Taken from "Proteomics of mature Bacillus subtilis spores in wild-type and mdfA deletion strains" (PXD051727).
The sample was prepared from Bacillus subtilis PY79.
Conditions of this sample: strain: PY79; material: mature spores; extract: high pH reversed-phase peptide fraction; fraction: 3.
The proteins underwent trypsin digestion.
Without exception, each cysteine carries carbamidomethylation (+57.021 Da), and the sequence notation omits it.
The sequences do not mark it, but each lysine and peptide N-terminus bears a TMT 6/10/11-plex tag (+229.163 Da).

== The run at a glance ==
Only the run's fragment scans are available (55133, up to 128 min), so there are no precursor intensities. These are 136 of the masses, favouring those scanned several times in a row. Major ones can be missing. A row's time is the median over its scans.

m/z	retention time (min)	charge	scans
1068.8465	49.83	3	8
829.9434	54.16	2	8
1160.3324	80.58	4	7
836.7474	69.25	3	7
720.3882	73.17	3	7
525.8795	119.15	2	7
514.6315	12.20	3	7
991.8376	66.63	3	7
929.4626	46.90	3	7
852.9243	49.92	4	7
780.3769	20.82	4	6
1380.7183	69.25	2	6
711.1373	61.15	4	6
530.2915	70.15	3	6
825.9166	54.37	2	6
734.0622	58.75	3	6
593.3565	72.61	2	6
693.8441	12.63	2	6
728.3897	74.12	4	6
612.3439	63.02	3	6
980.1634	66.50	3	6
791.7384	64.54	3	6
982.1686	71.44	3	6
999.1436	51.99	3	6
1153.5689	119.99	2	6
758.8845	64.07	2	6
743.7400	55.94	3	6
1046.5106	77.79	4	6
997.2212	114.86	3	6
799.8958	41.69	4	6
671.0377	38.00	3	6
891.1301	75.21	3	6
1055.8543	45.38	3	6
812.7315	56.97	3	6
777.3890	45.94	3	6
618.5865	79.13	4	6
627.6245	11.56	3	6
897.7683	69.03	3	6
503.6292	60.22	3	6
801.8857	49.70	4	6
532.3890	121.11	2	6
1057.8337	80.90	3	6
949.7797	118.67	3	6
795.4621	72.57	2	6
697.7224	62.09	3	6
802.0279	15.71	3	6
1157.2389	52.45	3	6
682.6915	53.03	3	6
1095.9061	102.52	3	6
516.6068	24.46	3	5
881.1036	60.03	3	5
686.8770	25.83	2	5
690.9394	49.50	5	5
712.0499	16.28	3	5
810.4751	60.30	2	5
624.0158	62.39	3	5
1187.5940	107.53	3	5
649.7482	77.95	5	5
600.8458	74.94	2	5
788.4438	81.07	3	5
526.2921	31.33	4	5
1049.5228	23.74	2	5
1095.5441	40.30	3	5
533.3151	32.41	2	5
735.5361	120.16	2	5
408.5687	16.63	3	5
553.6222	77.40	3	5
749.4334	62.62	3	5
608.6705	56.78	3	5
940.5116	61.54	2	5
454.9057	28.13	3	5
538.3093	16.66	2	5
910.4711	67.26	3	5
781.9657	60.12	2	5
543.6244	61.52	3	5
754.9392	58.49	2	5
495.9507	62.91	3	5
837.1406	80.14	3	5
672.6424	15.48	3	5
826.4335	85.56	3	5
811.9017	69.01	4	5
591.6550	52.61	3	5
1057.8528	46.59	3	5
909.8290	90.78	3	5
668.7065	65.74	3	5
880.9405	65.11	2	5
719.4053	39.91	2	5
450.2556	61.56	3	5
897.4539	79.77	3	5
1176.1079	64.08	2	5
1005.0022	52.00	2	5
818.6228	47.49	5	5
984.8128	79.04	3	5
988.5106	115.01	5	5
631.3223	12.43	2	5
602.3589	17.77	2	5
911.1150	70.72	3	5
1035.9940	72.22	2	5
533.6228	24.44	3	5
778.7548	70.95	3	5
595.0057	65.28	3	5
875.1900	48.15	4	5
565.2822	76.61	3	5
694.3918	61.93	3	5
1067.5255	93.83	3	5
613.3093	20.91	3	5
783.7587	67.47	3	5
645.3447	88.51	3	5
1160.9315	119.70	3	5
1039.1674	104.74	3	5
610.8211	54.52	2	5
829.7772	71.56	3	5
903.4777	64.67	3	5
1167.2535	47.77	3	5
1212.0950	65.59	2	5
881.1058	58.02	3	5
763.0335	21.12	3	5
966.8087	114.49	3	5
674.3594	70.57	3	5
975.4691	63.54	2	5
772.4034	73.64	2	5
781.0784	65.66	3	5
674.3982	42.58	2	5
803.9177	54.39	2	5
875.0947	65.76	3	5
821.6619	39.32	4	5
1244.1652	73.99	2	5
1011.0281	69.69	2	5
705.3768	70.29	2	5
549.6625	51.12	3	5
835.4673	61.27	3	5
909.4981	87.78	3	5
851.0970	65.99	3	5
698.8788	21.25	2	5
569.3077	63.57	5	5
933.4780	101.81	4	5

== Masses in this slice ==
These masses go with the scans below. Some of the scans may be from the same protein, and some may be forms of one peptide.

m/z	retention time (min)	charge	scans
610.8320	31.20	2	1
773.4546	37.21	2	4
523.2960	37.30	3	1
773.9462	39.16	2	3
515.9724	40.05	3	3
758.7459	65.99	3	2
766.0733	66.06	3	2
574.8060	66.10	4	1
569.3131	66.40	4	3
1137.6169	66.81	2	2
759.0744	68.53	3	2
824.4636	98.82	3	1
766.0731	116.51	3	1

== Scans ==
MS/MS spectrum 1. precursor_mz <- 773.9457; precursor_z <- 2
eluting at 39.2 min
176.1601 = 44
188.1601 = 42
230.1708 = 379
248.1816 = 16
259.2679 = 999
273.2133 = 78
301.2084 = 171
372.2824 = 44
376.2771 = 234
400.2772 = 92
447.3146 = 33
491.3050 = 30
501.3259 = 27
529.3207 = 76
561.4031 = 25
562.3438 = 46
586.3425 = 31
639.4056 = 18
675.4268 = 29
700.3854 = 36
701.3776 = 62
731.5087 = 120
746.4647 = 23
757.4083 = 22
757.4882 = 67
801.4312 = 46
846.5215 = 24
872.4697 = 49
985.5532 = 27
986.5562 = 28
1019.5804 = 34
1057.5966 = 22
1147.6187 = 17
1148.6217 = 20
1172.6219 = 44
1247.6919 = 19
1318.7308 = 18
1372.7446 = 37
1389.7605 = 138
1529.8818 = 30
Possible sequences:
1. AVEGNTALAN[Deamidated]K - high
Identified fragments:
cleaved tag: 230.1708
a(1): 273.2133
b(1): 301.2084
a(2): 372.2824
y(1): 376.2771
b(2): 400.2772
y(2): 491.3050
a(3): 501.3259
b(3): 529.3207
y(3): 562.3438
b(4): 586.3425
y(4): 675.4268
b(5): 700.3854
y(5): 746.4647
b(6): 801.4312
b(7): 872.4697
b(8): 985.5532
b(8) isotope: 986.5562
y(9): 1147.6187
y(9) isotope: 1148.6217

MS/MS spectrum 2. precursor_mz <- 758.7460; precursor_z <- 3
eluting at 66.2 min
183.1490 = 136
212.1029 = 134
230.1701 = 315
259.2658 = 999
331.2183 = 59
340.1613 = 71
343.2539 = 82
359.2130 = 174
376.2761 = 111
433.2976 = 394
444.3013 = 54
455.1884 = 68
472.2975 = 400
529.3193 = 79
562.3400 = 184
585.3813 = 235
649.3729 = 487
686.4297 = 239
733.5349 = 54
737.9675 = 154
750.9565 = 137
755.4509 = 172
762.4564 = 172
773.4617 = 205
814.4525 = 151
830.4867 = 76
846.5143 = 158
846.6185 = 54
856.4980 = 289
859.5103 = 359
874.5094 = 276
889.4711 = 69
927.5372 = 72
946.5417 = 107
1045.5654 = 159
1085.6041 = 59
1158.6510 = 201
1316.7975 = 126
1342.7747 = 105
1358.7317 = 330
Possible sequences:
1. LEITSTPNQDSPLSEGK - high
Identified fragments:
int. PN: 212.1029
cleaved tag: 230.1701
int. PNQ: 340.1613
b(1): 343.2539
y(1): 376.2761
y(2): 433.2976
a(2): 444.3013
int. PNQD: 455.1884
b(2): 472.2975
y(3): 562.3400
b(3): 585.3813
y(4): 649.3729
b(4): 686.4297
b(5)-H2O: 755.4509
y(5): 762.4564
b(5): 773.4617
a(6): 846.5143
b(6)-H2O: 856.4980
y(6): 859.5103
b(6): 874.5094
y(7): 946.5417
b(8): 1085.6041

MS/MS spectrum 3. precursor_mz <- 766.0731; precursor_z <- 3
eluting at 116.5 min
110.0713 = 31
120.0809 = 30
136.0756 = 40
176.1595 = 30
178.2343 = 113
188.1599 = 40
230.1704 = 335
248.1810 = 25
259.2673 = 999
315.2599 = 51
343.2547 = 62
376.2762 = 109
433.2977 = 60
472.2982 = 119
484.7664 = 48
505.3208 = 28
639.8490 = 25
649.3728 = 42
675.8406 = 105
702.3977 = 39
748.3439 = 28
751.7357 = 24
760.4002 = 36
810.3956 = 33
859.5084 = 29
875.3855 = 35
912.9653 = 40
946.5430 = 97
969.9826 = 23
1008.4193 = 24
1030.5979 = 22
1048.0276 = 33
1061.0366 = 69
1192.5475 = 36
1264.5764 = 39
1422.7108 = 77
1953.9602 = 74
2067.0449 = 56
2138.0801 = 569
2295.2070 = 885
Compared with scan 2, the neutral mass is about 21.98 Da heavier. Recurring here: that scan's b(1), b(2), y(1), y(2), y(4), y(6) and y(7).
Possible sequences:
1. LEITSTPNQDSPLSEGK and a sodium ion in place of a proton (+21.982 Da), position not fixed by the fragments - fairly high
Identified fragments:
cleaved tag: 230.1704
a(1): 315.2599
b(1): 343.2547
y(1): 376.2762
y(2): 433.2977
b(2): 472.2982
y(4): 649.3728
prec-NH3^3: 760.4002
y(6): 859.5084
y(15)^2: 912.9653
y(7): 946.5430
y(11): 1422.7108
y(16): 1953.9602

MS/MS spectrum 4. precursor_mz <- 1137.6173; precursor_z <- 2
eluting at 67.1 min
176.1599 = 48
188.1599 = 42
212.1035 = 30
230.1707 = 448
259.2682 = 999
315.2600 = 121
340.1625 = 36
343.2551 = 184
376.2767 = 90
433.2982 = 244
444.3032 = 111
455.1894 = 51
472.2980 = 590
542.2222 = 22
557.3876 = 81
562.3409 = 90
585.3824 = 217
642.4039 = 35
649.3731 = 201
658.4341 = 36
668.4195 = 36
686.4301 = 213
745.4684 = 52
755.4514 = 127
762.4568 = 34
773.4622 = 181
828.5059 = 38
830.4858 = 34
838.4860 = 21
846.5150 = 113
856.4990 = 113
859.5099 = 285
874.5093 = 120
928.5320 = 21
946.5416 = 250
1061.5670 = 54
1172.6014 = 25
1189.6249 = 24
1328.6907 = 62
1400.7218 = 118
The same neutral mass as scan 2, in a different charge state. The peaks in common include scan 2's b(6), y(1), y(2), y(3), y(4), y(5), y(6) and y(7).
Possible sequences:
1. LEITSTPNQDSPLSEGK - high
Identified fragments:
int. PN: 212.1035
cleaved tag: 230.1707
a(1): 315.2600
int. PNQ: 340.1625
b(1): 343.2551
y(1): 376.2767
y(2): 433.2982
a(2): 444.3032
int. PNQD: 455.1894
b(2): 472.2980
int. PNQDS: 542.2222
a(3): 557.3876
y(3): 562.3409
b(3): 585.3824
y(4): 649.3731
a(4): 658.4341
b(4)-H2O: 668.4195
b(4): 686.4301
a(5): 745.4684
b(5)-H2O: 755.4514
y(5): 762.4568
b(5): 773.4622
a(6): 846.5150
b(6)-H2O: 856.4990
y(6): 859.5099
b(6): 874.5093
y(7)-H2O: 928.5320
y(7): 946.5416
y(8): 1061.5670
y(9)-NH3: 1172.6014
y(9): 1189.6249
b(10): 1328.6907
y(11): 1400.7218

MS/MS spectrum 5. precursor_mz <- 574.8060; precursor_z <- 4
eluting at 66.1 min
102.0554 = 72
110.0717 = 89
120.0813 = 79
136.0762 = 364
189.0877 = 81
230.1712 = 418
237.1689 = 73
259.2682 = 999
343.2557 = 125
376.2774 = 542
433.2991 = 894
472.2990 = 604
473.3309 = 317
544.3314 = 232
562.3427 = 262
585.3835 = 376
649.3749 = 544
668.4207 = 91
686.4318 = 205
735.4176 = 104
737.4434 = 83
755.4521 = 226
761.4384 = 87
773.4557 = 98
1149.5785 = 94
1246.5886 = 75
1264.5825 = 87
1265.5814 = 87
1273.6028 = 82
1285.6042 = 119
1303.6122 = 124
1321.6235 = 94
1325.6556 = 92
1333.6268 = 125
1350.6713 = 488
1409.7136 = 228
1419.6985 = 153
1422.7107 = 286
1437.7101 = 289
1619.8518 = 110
Same neutral mass as scan 3, at another charge, but 50 min earlier. Shared peaks include scan 3's b(1), b(2), y(1), y(2), y(4) and y(11).
Possible sequences:
1. LEITSTPNQDSPLSEGK + a sodium ion in place of a proton (+21.982 Da) (site open) - fairly high
Identified fragments:
immonium E: 102.0554
int. TS: 189.0877
cleaved tag: 230.1712
b(1): 343.2557
y(1): 376.2774
y(2): 433.2991
b(2): 472.2990
y(3)-H2O: 544.3314
y(3): 562.3427
b(3): 585.3835
y(4): 649.3749
b(4)-H2O: 668.4207
b(4): 686.4318
b(5)-H2O: 755.4521
y(10): 1325.6556
b(10): 1350.6713
a(11): 1409.7136
b(11)-H2O: 1419.6985
y(11): 1422.7107
b(11): 1437.7101

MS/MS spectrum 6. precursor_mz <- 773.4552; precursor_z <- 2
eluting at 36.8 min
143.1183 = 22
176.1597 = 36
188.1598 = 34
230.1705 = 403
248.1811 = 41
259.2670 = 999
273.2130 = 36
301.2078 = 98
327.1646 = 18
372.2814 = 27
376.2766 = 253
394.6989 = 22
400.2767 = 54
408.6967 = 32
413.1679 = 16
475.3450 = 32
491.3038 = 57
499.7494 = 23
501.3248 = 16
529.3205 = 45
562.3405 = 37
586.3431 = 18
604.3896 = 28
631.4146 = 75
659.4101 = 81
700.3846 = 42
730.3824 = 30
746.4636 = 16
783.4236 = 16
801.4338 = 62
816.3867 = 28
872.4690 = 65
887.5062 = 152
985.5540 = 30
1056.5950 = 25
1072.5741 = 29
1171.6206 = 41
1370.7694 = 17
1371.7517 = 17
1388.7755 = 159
Compared with scan 1, the neutral mass is about 0.98 Da lighter. Shared peaks include that scan's b(2), b(3), b(4), b(5), b(6), b(7), b(8) and y(1).
Possible sequences:
1. AVEGNTALANK - high
Identified fragments:
cleaved tag: 230.1705
a(1): 273.2130
b(1): 301.2078
a(2): 372.2814
y(1): 376.2766
b(2): 400.2767
a(3): 501.3248
b(3): 529.3205
b(4): 586.3431
b(5): 700.3846
b(6)-H2O: 783.4236
b(6): 801.4338
b(7): 872.4690
b(8): 985.5540
b(9): 1056.5950

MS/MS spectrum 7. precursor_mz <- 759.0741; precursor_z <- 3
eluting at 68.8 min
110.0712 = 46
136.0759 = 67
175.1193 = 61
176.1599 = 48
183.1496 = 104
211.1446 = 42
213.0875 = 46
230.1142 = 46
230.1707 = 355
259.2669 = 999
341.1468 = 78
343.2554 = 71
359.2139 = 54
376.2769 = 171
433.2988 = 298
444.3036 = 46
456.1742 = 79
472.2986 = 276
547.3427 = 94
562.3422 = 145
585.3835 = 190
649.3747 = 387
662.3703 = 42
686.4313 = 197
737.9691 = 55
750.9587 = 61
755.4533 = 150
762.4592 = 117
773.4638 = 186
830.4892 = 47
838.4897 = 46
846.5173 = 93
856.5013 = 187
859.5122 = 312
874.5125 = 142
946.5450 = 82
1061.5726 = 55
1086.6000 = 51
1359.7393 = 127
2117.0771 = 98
Relative to scan 4, the neutral mass is about 0.98 Da heavier. The peaks in common include that scan's y(1), y(2), y(3), y(4), y(5), y(6), y(7) and y(8).
Possible sequences:
1. LEITSTPN[Deamidated]QDSPLSEGK - fairly high
Identified fragments:
int. PL-CO: 183.1496
int. PL: 211.1446
int. PN[Deamidated]: 213.0875
cleaved tag: 230.1707
int. PN[Deamidated]Q: 341.1468
b(1): 343.2554
y(1): 376.2769
y(2): 433.2988
a(2): 444.3036
int. PN[Deamidated]QD: 456.1742
b(2): 472.2986
y(3): 562.3422
b(3): 585.3835
y(4): 649.3747
b(4): 686.4313
b(5)-H2O: 755.4533
y(5): 762.4592
b(5): 773.4638
a(6): 846.5173
b(6)-H2O: 856.5013
y(6): 859.5122
b(6): 874.5125
y(7): 946.5450
y(8): 1061.5726
b(8): 1086.6000

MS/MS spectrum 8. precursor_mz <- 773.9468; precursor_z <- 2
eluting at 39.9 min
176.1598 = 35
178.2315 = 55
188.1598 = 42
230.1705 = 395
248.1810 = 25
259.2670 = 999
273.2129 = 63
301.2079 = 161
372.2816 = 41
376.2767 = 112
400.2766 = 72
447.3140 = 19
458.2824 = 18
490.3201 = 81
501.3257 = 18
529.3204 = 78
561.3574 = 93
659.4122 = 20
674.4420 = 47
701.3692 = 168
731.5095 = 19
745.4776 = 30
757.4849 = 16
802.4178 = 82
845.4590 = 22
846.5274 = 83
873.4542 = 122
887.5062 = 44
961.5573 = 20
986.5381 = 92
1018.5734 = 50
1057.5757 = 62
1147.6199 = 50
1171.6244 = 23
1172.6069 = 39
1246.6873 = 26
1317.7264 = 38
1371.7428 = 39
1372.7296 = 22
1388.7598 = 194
The same precursor as scan 1. A modification may sit on another residue here, which would move the fragments between the two sites. Recurring here: that scan's b(1), b(2), b(3), y(1) and y(9).
Possible sequences:
1. AVEGN[Deamidated]TALANK - high
Identified fragments:
cleaved tag: 230.1705
a(1): 273.2129
b(1): 301.2079
a(2): 372.2816
y(1): 376.2767
b(2): 400.2766
y(2): 490.3201
a(3): 501.3257
b(3): 529.3204
y(3): 561.3574
y(4): 674.4420
b(5): 701.3692
y(5): 745.4776
b(6): 802.4178
a(7): 845.4590
y(6): 846.5274
b(7): 873.4542
y(7): 961.5573
b(8): 986.5381
y(8): 1018.5734
b(9): 1057.5757
y(9): 1147.6199
b(10): 1171.6244
y(10): 1246.6873

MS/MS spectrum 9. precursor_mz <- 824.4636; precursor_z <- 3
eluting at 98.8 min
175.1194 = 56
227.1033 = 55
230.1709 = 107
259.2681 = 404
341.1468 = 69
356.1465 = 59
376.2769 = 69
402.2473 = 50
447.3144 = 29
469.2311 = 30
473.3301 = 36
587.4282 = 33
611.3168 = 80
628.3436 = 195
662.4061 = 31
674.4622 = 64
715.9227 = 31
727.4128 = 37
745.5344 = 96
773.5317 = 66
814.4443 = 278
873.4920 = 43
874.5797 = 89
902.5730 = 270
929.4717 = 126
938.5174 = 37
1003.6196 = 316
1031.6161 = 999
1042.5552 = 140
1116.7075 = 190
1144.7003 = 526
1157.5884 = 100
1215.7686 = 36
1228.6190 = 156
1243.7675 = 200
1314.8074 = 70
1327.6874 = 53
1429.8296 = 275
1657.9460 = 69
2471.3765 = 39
Possible sequences:
1. KSVEELVADLDSVPENIR - high
Identified fragments:
y(1): 175.1194
int. PE: 227.1033
cleaved tag: 230.1709
int. PEN: 341.1468
y(3): 402.2473
b(1): 587.4282
y(5)-NH3: 611.3168
y(5): 628.3436
b(2): 674.4622
y(6): 727.4128
a(3): 745.5344
b(3): 773.5317
y(7): 814.4443
a(4): 874.5797
b(4): 902.5730
y(8): 929.4717
a(5): 1003.6196
b(5): 1031.6161
y(9): 1042.5552
a(6): 1116.7075
b(6): 1144.7003
y(10): 1157.5884
a(7): 1215.7686
y(11): 1228.6190
b(7): 1243.7675
b(8): 1314.8074
y(12): 1327.6874
b(9): 1429.8296
b(11): 1657.9460
prec: 2471.3765

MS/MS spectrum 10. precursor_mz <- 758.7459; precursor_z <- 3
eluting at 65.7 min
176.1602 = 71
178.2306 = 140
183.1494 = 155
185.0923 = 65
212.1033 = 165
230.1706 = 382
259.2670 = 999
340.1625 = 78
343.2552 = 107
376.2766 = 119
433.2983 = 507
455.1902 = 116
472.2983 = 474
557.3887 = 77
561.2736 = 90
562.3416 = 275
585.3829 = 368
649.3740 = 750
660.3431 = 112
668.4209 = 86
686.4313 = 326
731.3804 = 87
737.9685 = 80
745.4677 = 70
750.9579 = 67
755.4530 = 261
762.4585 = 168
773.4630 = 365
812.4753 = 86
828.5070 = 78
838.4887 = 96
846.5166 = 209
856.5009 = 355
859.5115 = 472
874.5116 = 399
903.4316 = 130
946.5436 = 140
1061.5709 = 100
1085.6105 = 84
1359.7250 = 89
Same precursor as scan 2. Recurring here: that scan's b(8), y(1), y(2), y(3), y(4), y(5), y(6) and y(7).
Possible sequences:
1. LEITSTPNQDSPLSEGK - high
Identified fragments:
int. SP: 185.0923
int. PN: 212.1033
cleaved tag: 230.1706
int. PNQ: 340.1625
b(1): 343.2552
y(1): 376.2766
y(2): 433.2983
int. PNQD: 455.1902
b(2): 472.2983
a(3): 557.3887
y(3): 562.3416
b(3): 585.3829
y(4): 649.3740
b(4)-H2O: 668.4209
b(4): 686.4313
a(5): 745.4677
b(5)-H2O: 755.4530
y(5): 762.4585
b(5): 773.4630
a(6): 846.5166
b(6)-H2O: 856.5009
y(6): 859.5115
b(6): 874.5116
y(7): 946.5436
y(8): 1061.5709
b(8): 1085.6105

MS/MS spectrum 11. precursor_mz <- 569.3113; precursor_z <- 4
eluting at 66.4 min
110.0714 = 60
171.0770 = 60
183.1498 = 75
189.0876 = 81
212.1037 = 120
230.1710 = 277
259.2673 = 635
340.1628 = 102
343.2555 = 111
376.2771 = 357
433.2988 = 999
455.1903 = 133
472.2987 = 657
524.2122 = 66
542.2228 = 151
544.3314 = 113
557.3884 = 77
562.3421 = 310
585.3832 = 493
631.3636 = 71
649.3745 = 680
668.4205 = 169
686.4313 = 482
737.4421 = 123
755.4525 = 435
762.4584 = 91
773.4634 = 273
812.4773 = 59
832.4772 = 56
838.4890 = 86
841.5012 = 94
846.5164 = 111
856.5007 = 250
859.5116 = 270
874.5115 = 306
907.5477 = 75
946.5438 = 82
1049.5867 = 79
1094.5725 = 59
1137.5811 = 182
Same neutral mass as scan 2, at another charge and at about the same time. Shared peaks include scan 2's b(6), y(1), y(2), y(3), y(4), y(5), y(6) and y(7).
Possible sequences:
1. LEITSTPNQDSPLSEGK - high
Identified fragments:
int. TS-H2O: 171.0770
int. TS: 189.0876
int. PN: 212.1037
cleaved tag: 230.1710
int. PNQ: 340.1628
b(1): 343.2555
y(1): 376.2771
y(2): 433.2988
int. PNQD: 455.1903
b(2): 472.2987
int. PNQDS: 542.2228
y(3)-H2O: 544.3314
a(3): 557.3884
y(3): 562.3421
b(3): 585.3832
y(4)-H2O: 631.3636
y(4): 649.3745
b(4)-H2O: 668.4205
b(4): 686.4313
b(5)-H2O: 755.4525
y(5): 762.4584
b(5): 773.4634
y(6)-H2O: 841.5012
a(6): 846.5164
b(6)-H2O: 856.5007
y(6): 859.5116
b(6): 874.5115
y(7): 946.5438

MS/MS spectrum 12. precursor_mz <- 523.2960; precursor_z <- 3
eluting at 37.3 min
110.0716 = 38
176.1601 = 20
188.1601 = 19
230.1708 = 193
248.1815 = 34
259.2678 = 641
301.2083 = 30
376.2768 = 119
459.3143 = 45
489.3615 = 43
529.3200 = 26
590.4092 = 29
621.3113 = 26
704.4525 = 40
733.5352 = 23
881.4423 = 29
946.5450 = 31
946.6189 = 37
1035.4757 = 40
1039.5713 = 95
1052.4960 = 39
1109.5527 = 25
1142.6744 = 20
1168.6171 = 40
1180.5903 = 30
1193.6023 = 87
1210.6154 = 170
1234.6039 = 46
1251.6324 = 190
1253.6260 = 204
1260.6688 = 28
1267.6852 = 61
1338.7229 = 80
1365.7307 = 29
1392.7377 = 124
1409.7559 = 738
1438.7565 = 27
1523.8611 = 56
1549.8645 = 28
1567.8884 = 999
Possible sequences: unidentified

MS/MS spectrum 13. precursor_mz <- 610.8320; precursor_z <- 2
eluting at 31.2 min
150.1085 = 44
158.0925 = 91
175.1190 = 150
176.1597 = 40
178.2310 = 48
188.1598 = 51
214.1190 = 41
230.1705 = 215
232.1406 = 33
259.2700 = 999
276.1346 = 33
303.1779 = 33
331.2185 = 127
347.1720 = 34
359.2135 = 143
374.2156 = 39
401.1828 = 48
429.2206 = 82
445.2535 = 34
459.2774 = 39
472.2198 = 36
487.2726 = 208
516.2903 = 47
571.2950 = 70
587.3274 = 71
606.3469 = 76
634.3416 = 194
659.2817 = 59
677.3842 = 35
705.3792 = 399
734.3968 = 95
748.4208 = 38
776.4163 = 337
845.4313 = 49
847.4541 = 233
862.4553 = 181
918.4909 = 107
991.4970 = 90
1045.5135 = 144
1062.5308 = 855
Possible sequences:
1. EQFAAAAAGR - high
Identified fragments:
y(1)-NH3: 158.0925
y(1): 175.1190
int. AAA: 214.1190
cleaved tag: 230.1705
y(2): 232.1406
int. QF: 276.1346
y(3): 303.1779
a(1): 331.2185
int. QFA: 347.1720
b(1): 359.2135
y(4): 374.2156
y(5): 445.2535
a(2): 459.2774
b(2): 487.2726
y(6): 516.2903
y(7): 587.3274
a(3): 606.3469
b(3): 634.3416
a(4): 677.3842
b(4): 705.3792
y(8): 734.3968
a(5): 748.4208
b(5): 776.4163
y(9)-NH3: 845.4313
b(6): 847.4541
y(9): 862.4553
b(7): 918.4909

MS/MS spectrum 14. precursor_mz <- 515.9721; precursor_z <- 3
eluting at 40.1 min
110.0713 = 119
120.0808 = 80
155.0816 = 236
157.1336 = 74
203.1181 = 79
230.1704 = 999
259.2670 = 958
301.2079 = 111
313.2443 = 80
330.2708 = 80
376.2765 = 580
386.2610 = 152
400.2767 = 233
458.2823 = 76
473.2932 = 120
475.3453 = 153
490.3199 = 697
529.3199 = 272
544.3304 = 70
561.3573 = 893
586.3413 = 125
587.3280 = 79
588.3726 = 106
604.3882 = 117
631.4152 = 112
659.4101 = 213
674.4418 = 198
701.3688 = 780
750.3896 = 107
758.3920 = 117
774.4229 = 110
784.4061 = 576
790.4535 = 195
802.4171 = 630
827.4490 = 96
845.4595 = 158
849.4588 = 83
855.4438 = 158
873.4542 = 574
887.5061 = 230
The same neutral mass as scan 6, at another charge, but 3 min later. Shared peaks include scan 6's b(1), b(2), b(3), b(4) and y(1).
Possible sequences:
1. AVEGNTALANK - high
Identified fragments:
cleaved tag: 230.1704
b(1): 301.2079
y(1): 376.2765
b(2): 400.2767
y(2)-NH3: 473.2932
y(2): 490.3199
b(3): 529.3199
y(3)-NH3: 544.3304
y(3): 561.3573
b(4): 586.3413
y(4): 674.4418
b(6)-NH3: 784.4061
b(7)-NH3: 855.4438

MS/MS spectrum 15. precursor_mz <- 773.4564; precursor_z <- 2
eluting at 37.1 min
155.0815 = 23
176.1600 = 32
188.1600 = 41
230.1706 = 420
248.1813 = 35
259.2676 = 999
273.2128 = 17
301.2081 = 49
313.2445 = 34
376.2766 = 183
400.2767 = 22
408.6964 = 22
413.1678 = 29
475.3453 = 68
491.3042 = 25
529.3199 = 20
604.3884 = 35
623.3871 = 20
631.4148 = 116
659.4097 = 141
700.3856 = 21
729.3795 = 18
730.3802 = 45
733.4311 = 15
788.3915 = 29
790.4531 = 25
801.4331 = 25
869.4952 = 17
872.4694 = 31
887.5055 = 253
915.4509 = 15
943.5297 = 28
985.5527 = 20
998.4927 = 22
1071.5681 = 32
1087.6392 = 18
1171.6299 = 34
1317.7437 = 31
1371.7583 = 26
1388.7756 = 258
The same precursor as scan 6 and at about the same time. The peaks in common include scan 6's b(1), b(2), b(3), b(5), b(6), b(7), b(8) and y(1).
Possible sequences:
1. AVEGNTALANK - fairly high
Identified fragments:
cleaved tag: 230.1706
a(1): 273.2128
b(1): 301.2081
y(1): 376.2766
b(2): 400.2767
b(3): 529.3199
b(5): 700.3856
b(6): 801.4331
b(7): 872.4694
b(8): 985.5527

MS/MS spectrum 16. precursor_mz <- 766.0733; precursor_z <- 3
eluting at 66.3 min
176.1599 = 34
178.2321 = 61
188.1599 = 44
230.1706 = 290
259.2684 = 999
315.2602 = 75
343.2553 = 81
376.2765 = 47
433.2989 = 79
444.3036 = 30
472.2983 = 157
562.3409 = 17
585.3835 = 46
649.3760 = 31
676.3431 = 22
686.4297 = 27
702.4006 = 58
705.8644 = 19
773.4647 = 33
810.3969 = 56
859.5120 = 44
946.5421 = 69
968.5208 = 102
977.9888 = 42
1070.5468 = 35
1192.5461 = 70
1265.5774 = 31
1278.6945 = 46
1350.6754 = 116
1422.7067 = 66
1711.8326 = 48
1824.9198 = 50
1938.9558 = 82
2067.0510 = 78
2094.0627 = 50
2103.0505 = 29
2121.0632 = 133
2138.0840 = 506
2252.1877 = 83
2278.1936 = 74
Same precursor as scan 3, but 50 min earlier. The peaks in common include scan 3's b(1), b(2), y(1), y(2), y(4), y(6), y(7) and y(11).
Possible sequences:
1. LEITSTPNQDSPLSEGK and a sodium ion in place of a proton (+21.982 Da), position not fixed by the fragments - fairly high
Identified fragments:
cleaved tag: 230.1706
a(1): 315.2602
b(1): 343.2553
y(1): 376.2765
y(2): 433.2989
a(2): 444.3036
b(2): 472.2983
y(3): 562.3409
b(3): 585.3835
y(4): 649.3760
b(4): 686.4297
b(5): 773.4647
y(6): 859.5120
y(7): 946.5421
b(10): 1350.6754
y(11): 1422.7067
y(14): 1711.8326
y(15): 1824.9198

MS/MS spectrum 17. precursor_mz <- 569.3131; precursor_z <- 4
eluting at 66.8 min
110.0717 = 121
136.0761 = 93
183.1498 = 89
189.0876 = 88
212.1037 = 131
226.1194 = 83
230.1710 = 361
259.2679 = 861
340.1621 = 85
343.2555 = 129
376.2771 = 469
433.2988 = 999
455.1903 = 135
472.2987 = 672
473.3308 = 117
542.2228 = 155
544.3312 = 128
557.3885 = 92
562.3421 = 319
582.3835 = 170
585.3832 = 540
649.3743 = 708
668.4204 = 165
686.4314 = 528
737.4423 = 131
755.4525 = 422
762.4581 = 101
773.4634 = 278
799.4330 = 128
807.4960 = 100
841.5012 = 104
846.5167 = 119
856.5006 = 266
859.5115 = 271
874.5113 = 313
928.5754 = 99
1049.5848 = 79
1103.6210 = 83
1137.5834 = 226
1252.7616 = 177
Same neutral mass as scan 4, at another charge and at about the same time. Shared peaks include that scan's b(5), b(6), y(1), y(2), y(3), y(4), y(5) and y(6).
Possible sequences:
1. LEITSTPNQDSPLSEGK - high
Identified fragments:
int. TS: 189.0876
int. PN: 212.1037
cleaved tag: 230.1710
int. PNQ: 340.1621
b(1): 343.2555
y(1): 376.2771
y(2): 433.2988
int. PNQD: 455.1903
b(2): 472.2987
int. PNQDS: 542.2228
y(3)-H2O: 544.3312
a(3): 557.3885
y(3): 562.3421
b(3): 585.3832
y(4): 649.3743
b(4)-H2O: 668.4204
b(4): 686.4314
b(5)-H2O: 755.4525
y(5): 762.4581
b(5): 773.4634
y(6)-H2O: 841.5012
a(6): 846.5167
b(6)-H2O: 856.5006
y(6): 859.5115
b(6): 874.5113

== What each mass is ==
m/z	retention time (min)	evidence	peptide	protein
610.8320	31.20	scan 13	EQFAAAAAGR	sodA
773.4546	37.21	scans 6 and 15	AVEGNTALANK	sodA
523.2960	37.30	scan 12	unlabelled	-
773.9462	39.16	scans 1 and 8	AVEGNTALAN[Deamidated]K	sodA
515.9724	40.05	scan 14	AVEGNTALANK	sodA
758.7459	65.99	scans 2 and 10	LEITSTPNQDSPLSEGK	sodA
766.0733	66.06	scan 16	LEITSTPNQDSPLSEGK with a sodium ion in place of a proton (+21.982 Da) (unlocalised)	sodA
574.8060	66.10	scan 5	LEITSTPNQDSPLSEGK with a sodium ion in place of a proton (+21.982 Da); the site is not settled	sodA
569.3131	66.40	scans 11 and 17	LEITSTPNQDSPLSEGK	sodA
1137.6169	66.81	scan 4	LEITSTPNQDSPLSEGK	sodA
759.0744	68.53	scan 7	LEITSTPN[Deamidated]QDSPLSEGK	sodA
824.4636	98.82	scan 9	KSVEELVADLDSVPENIR	sodA
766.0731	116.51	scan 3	LEITSTPNQDSPLSEGK, carrying a sodium ion in place of a proton (+21.982 Da) at an undetermined site	sodA

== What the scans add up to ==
- Scans 1, 2, 3, 4, 5, 6, 7, 8, 9, 10, 11, 13, 14, 15, 16 and 17: 4 peptides of Superoxide dismutase [Mn] (sodA, P54375). These scans cover residues 42-69, 117-126 and 141-157 of its 202 residues.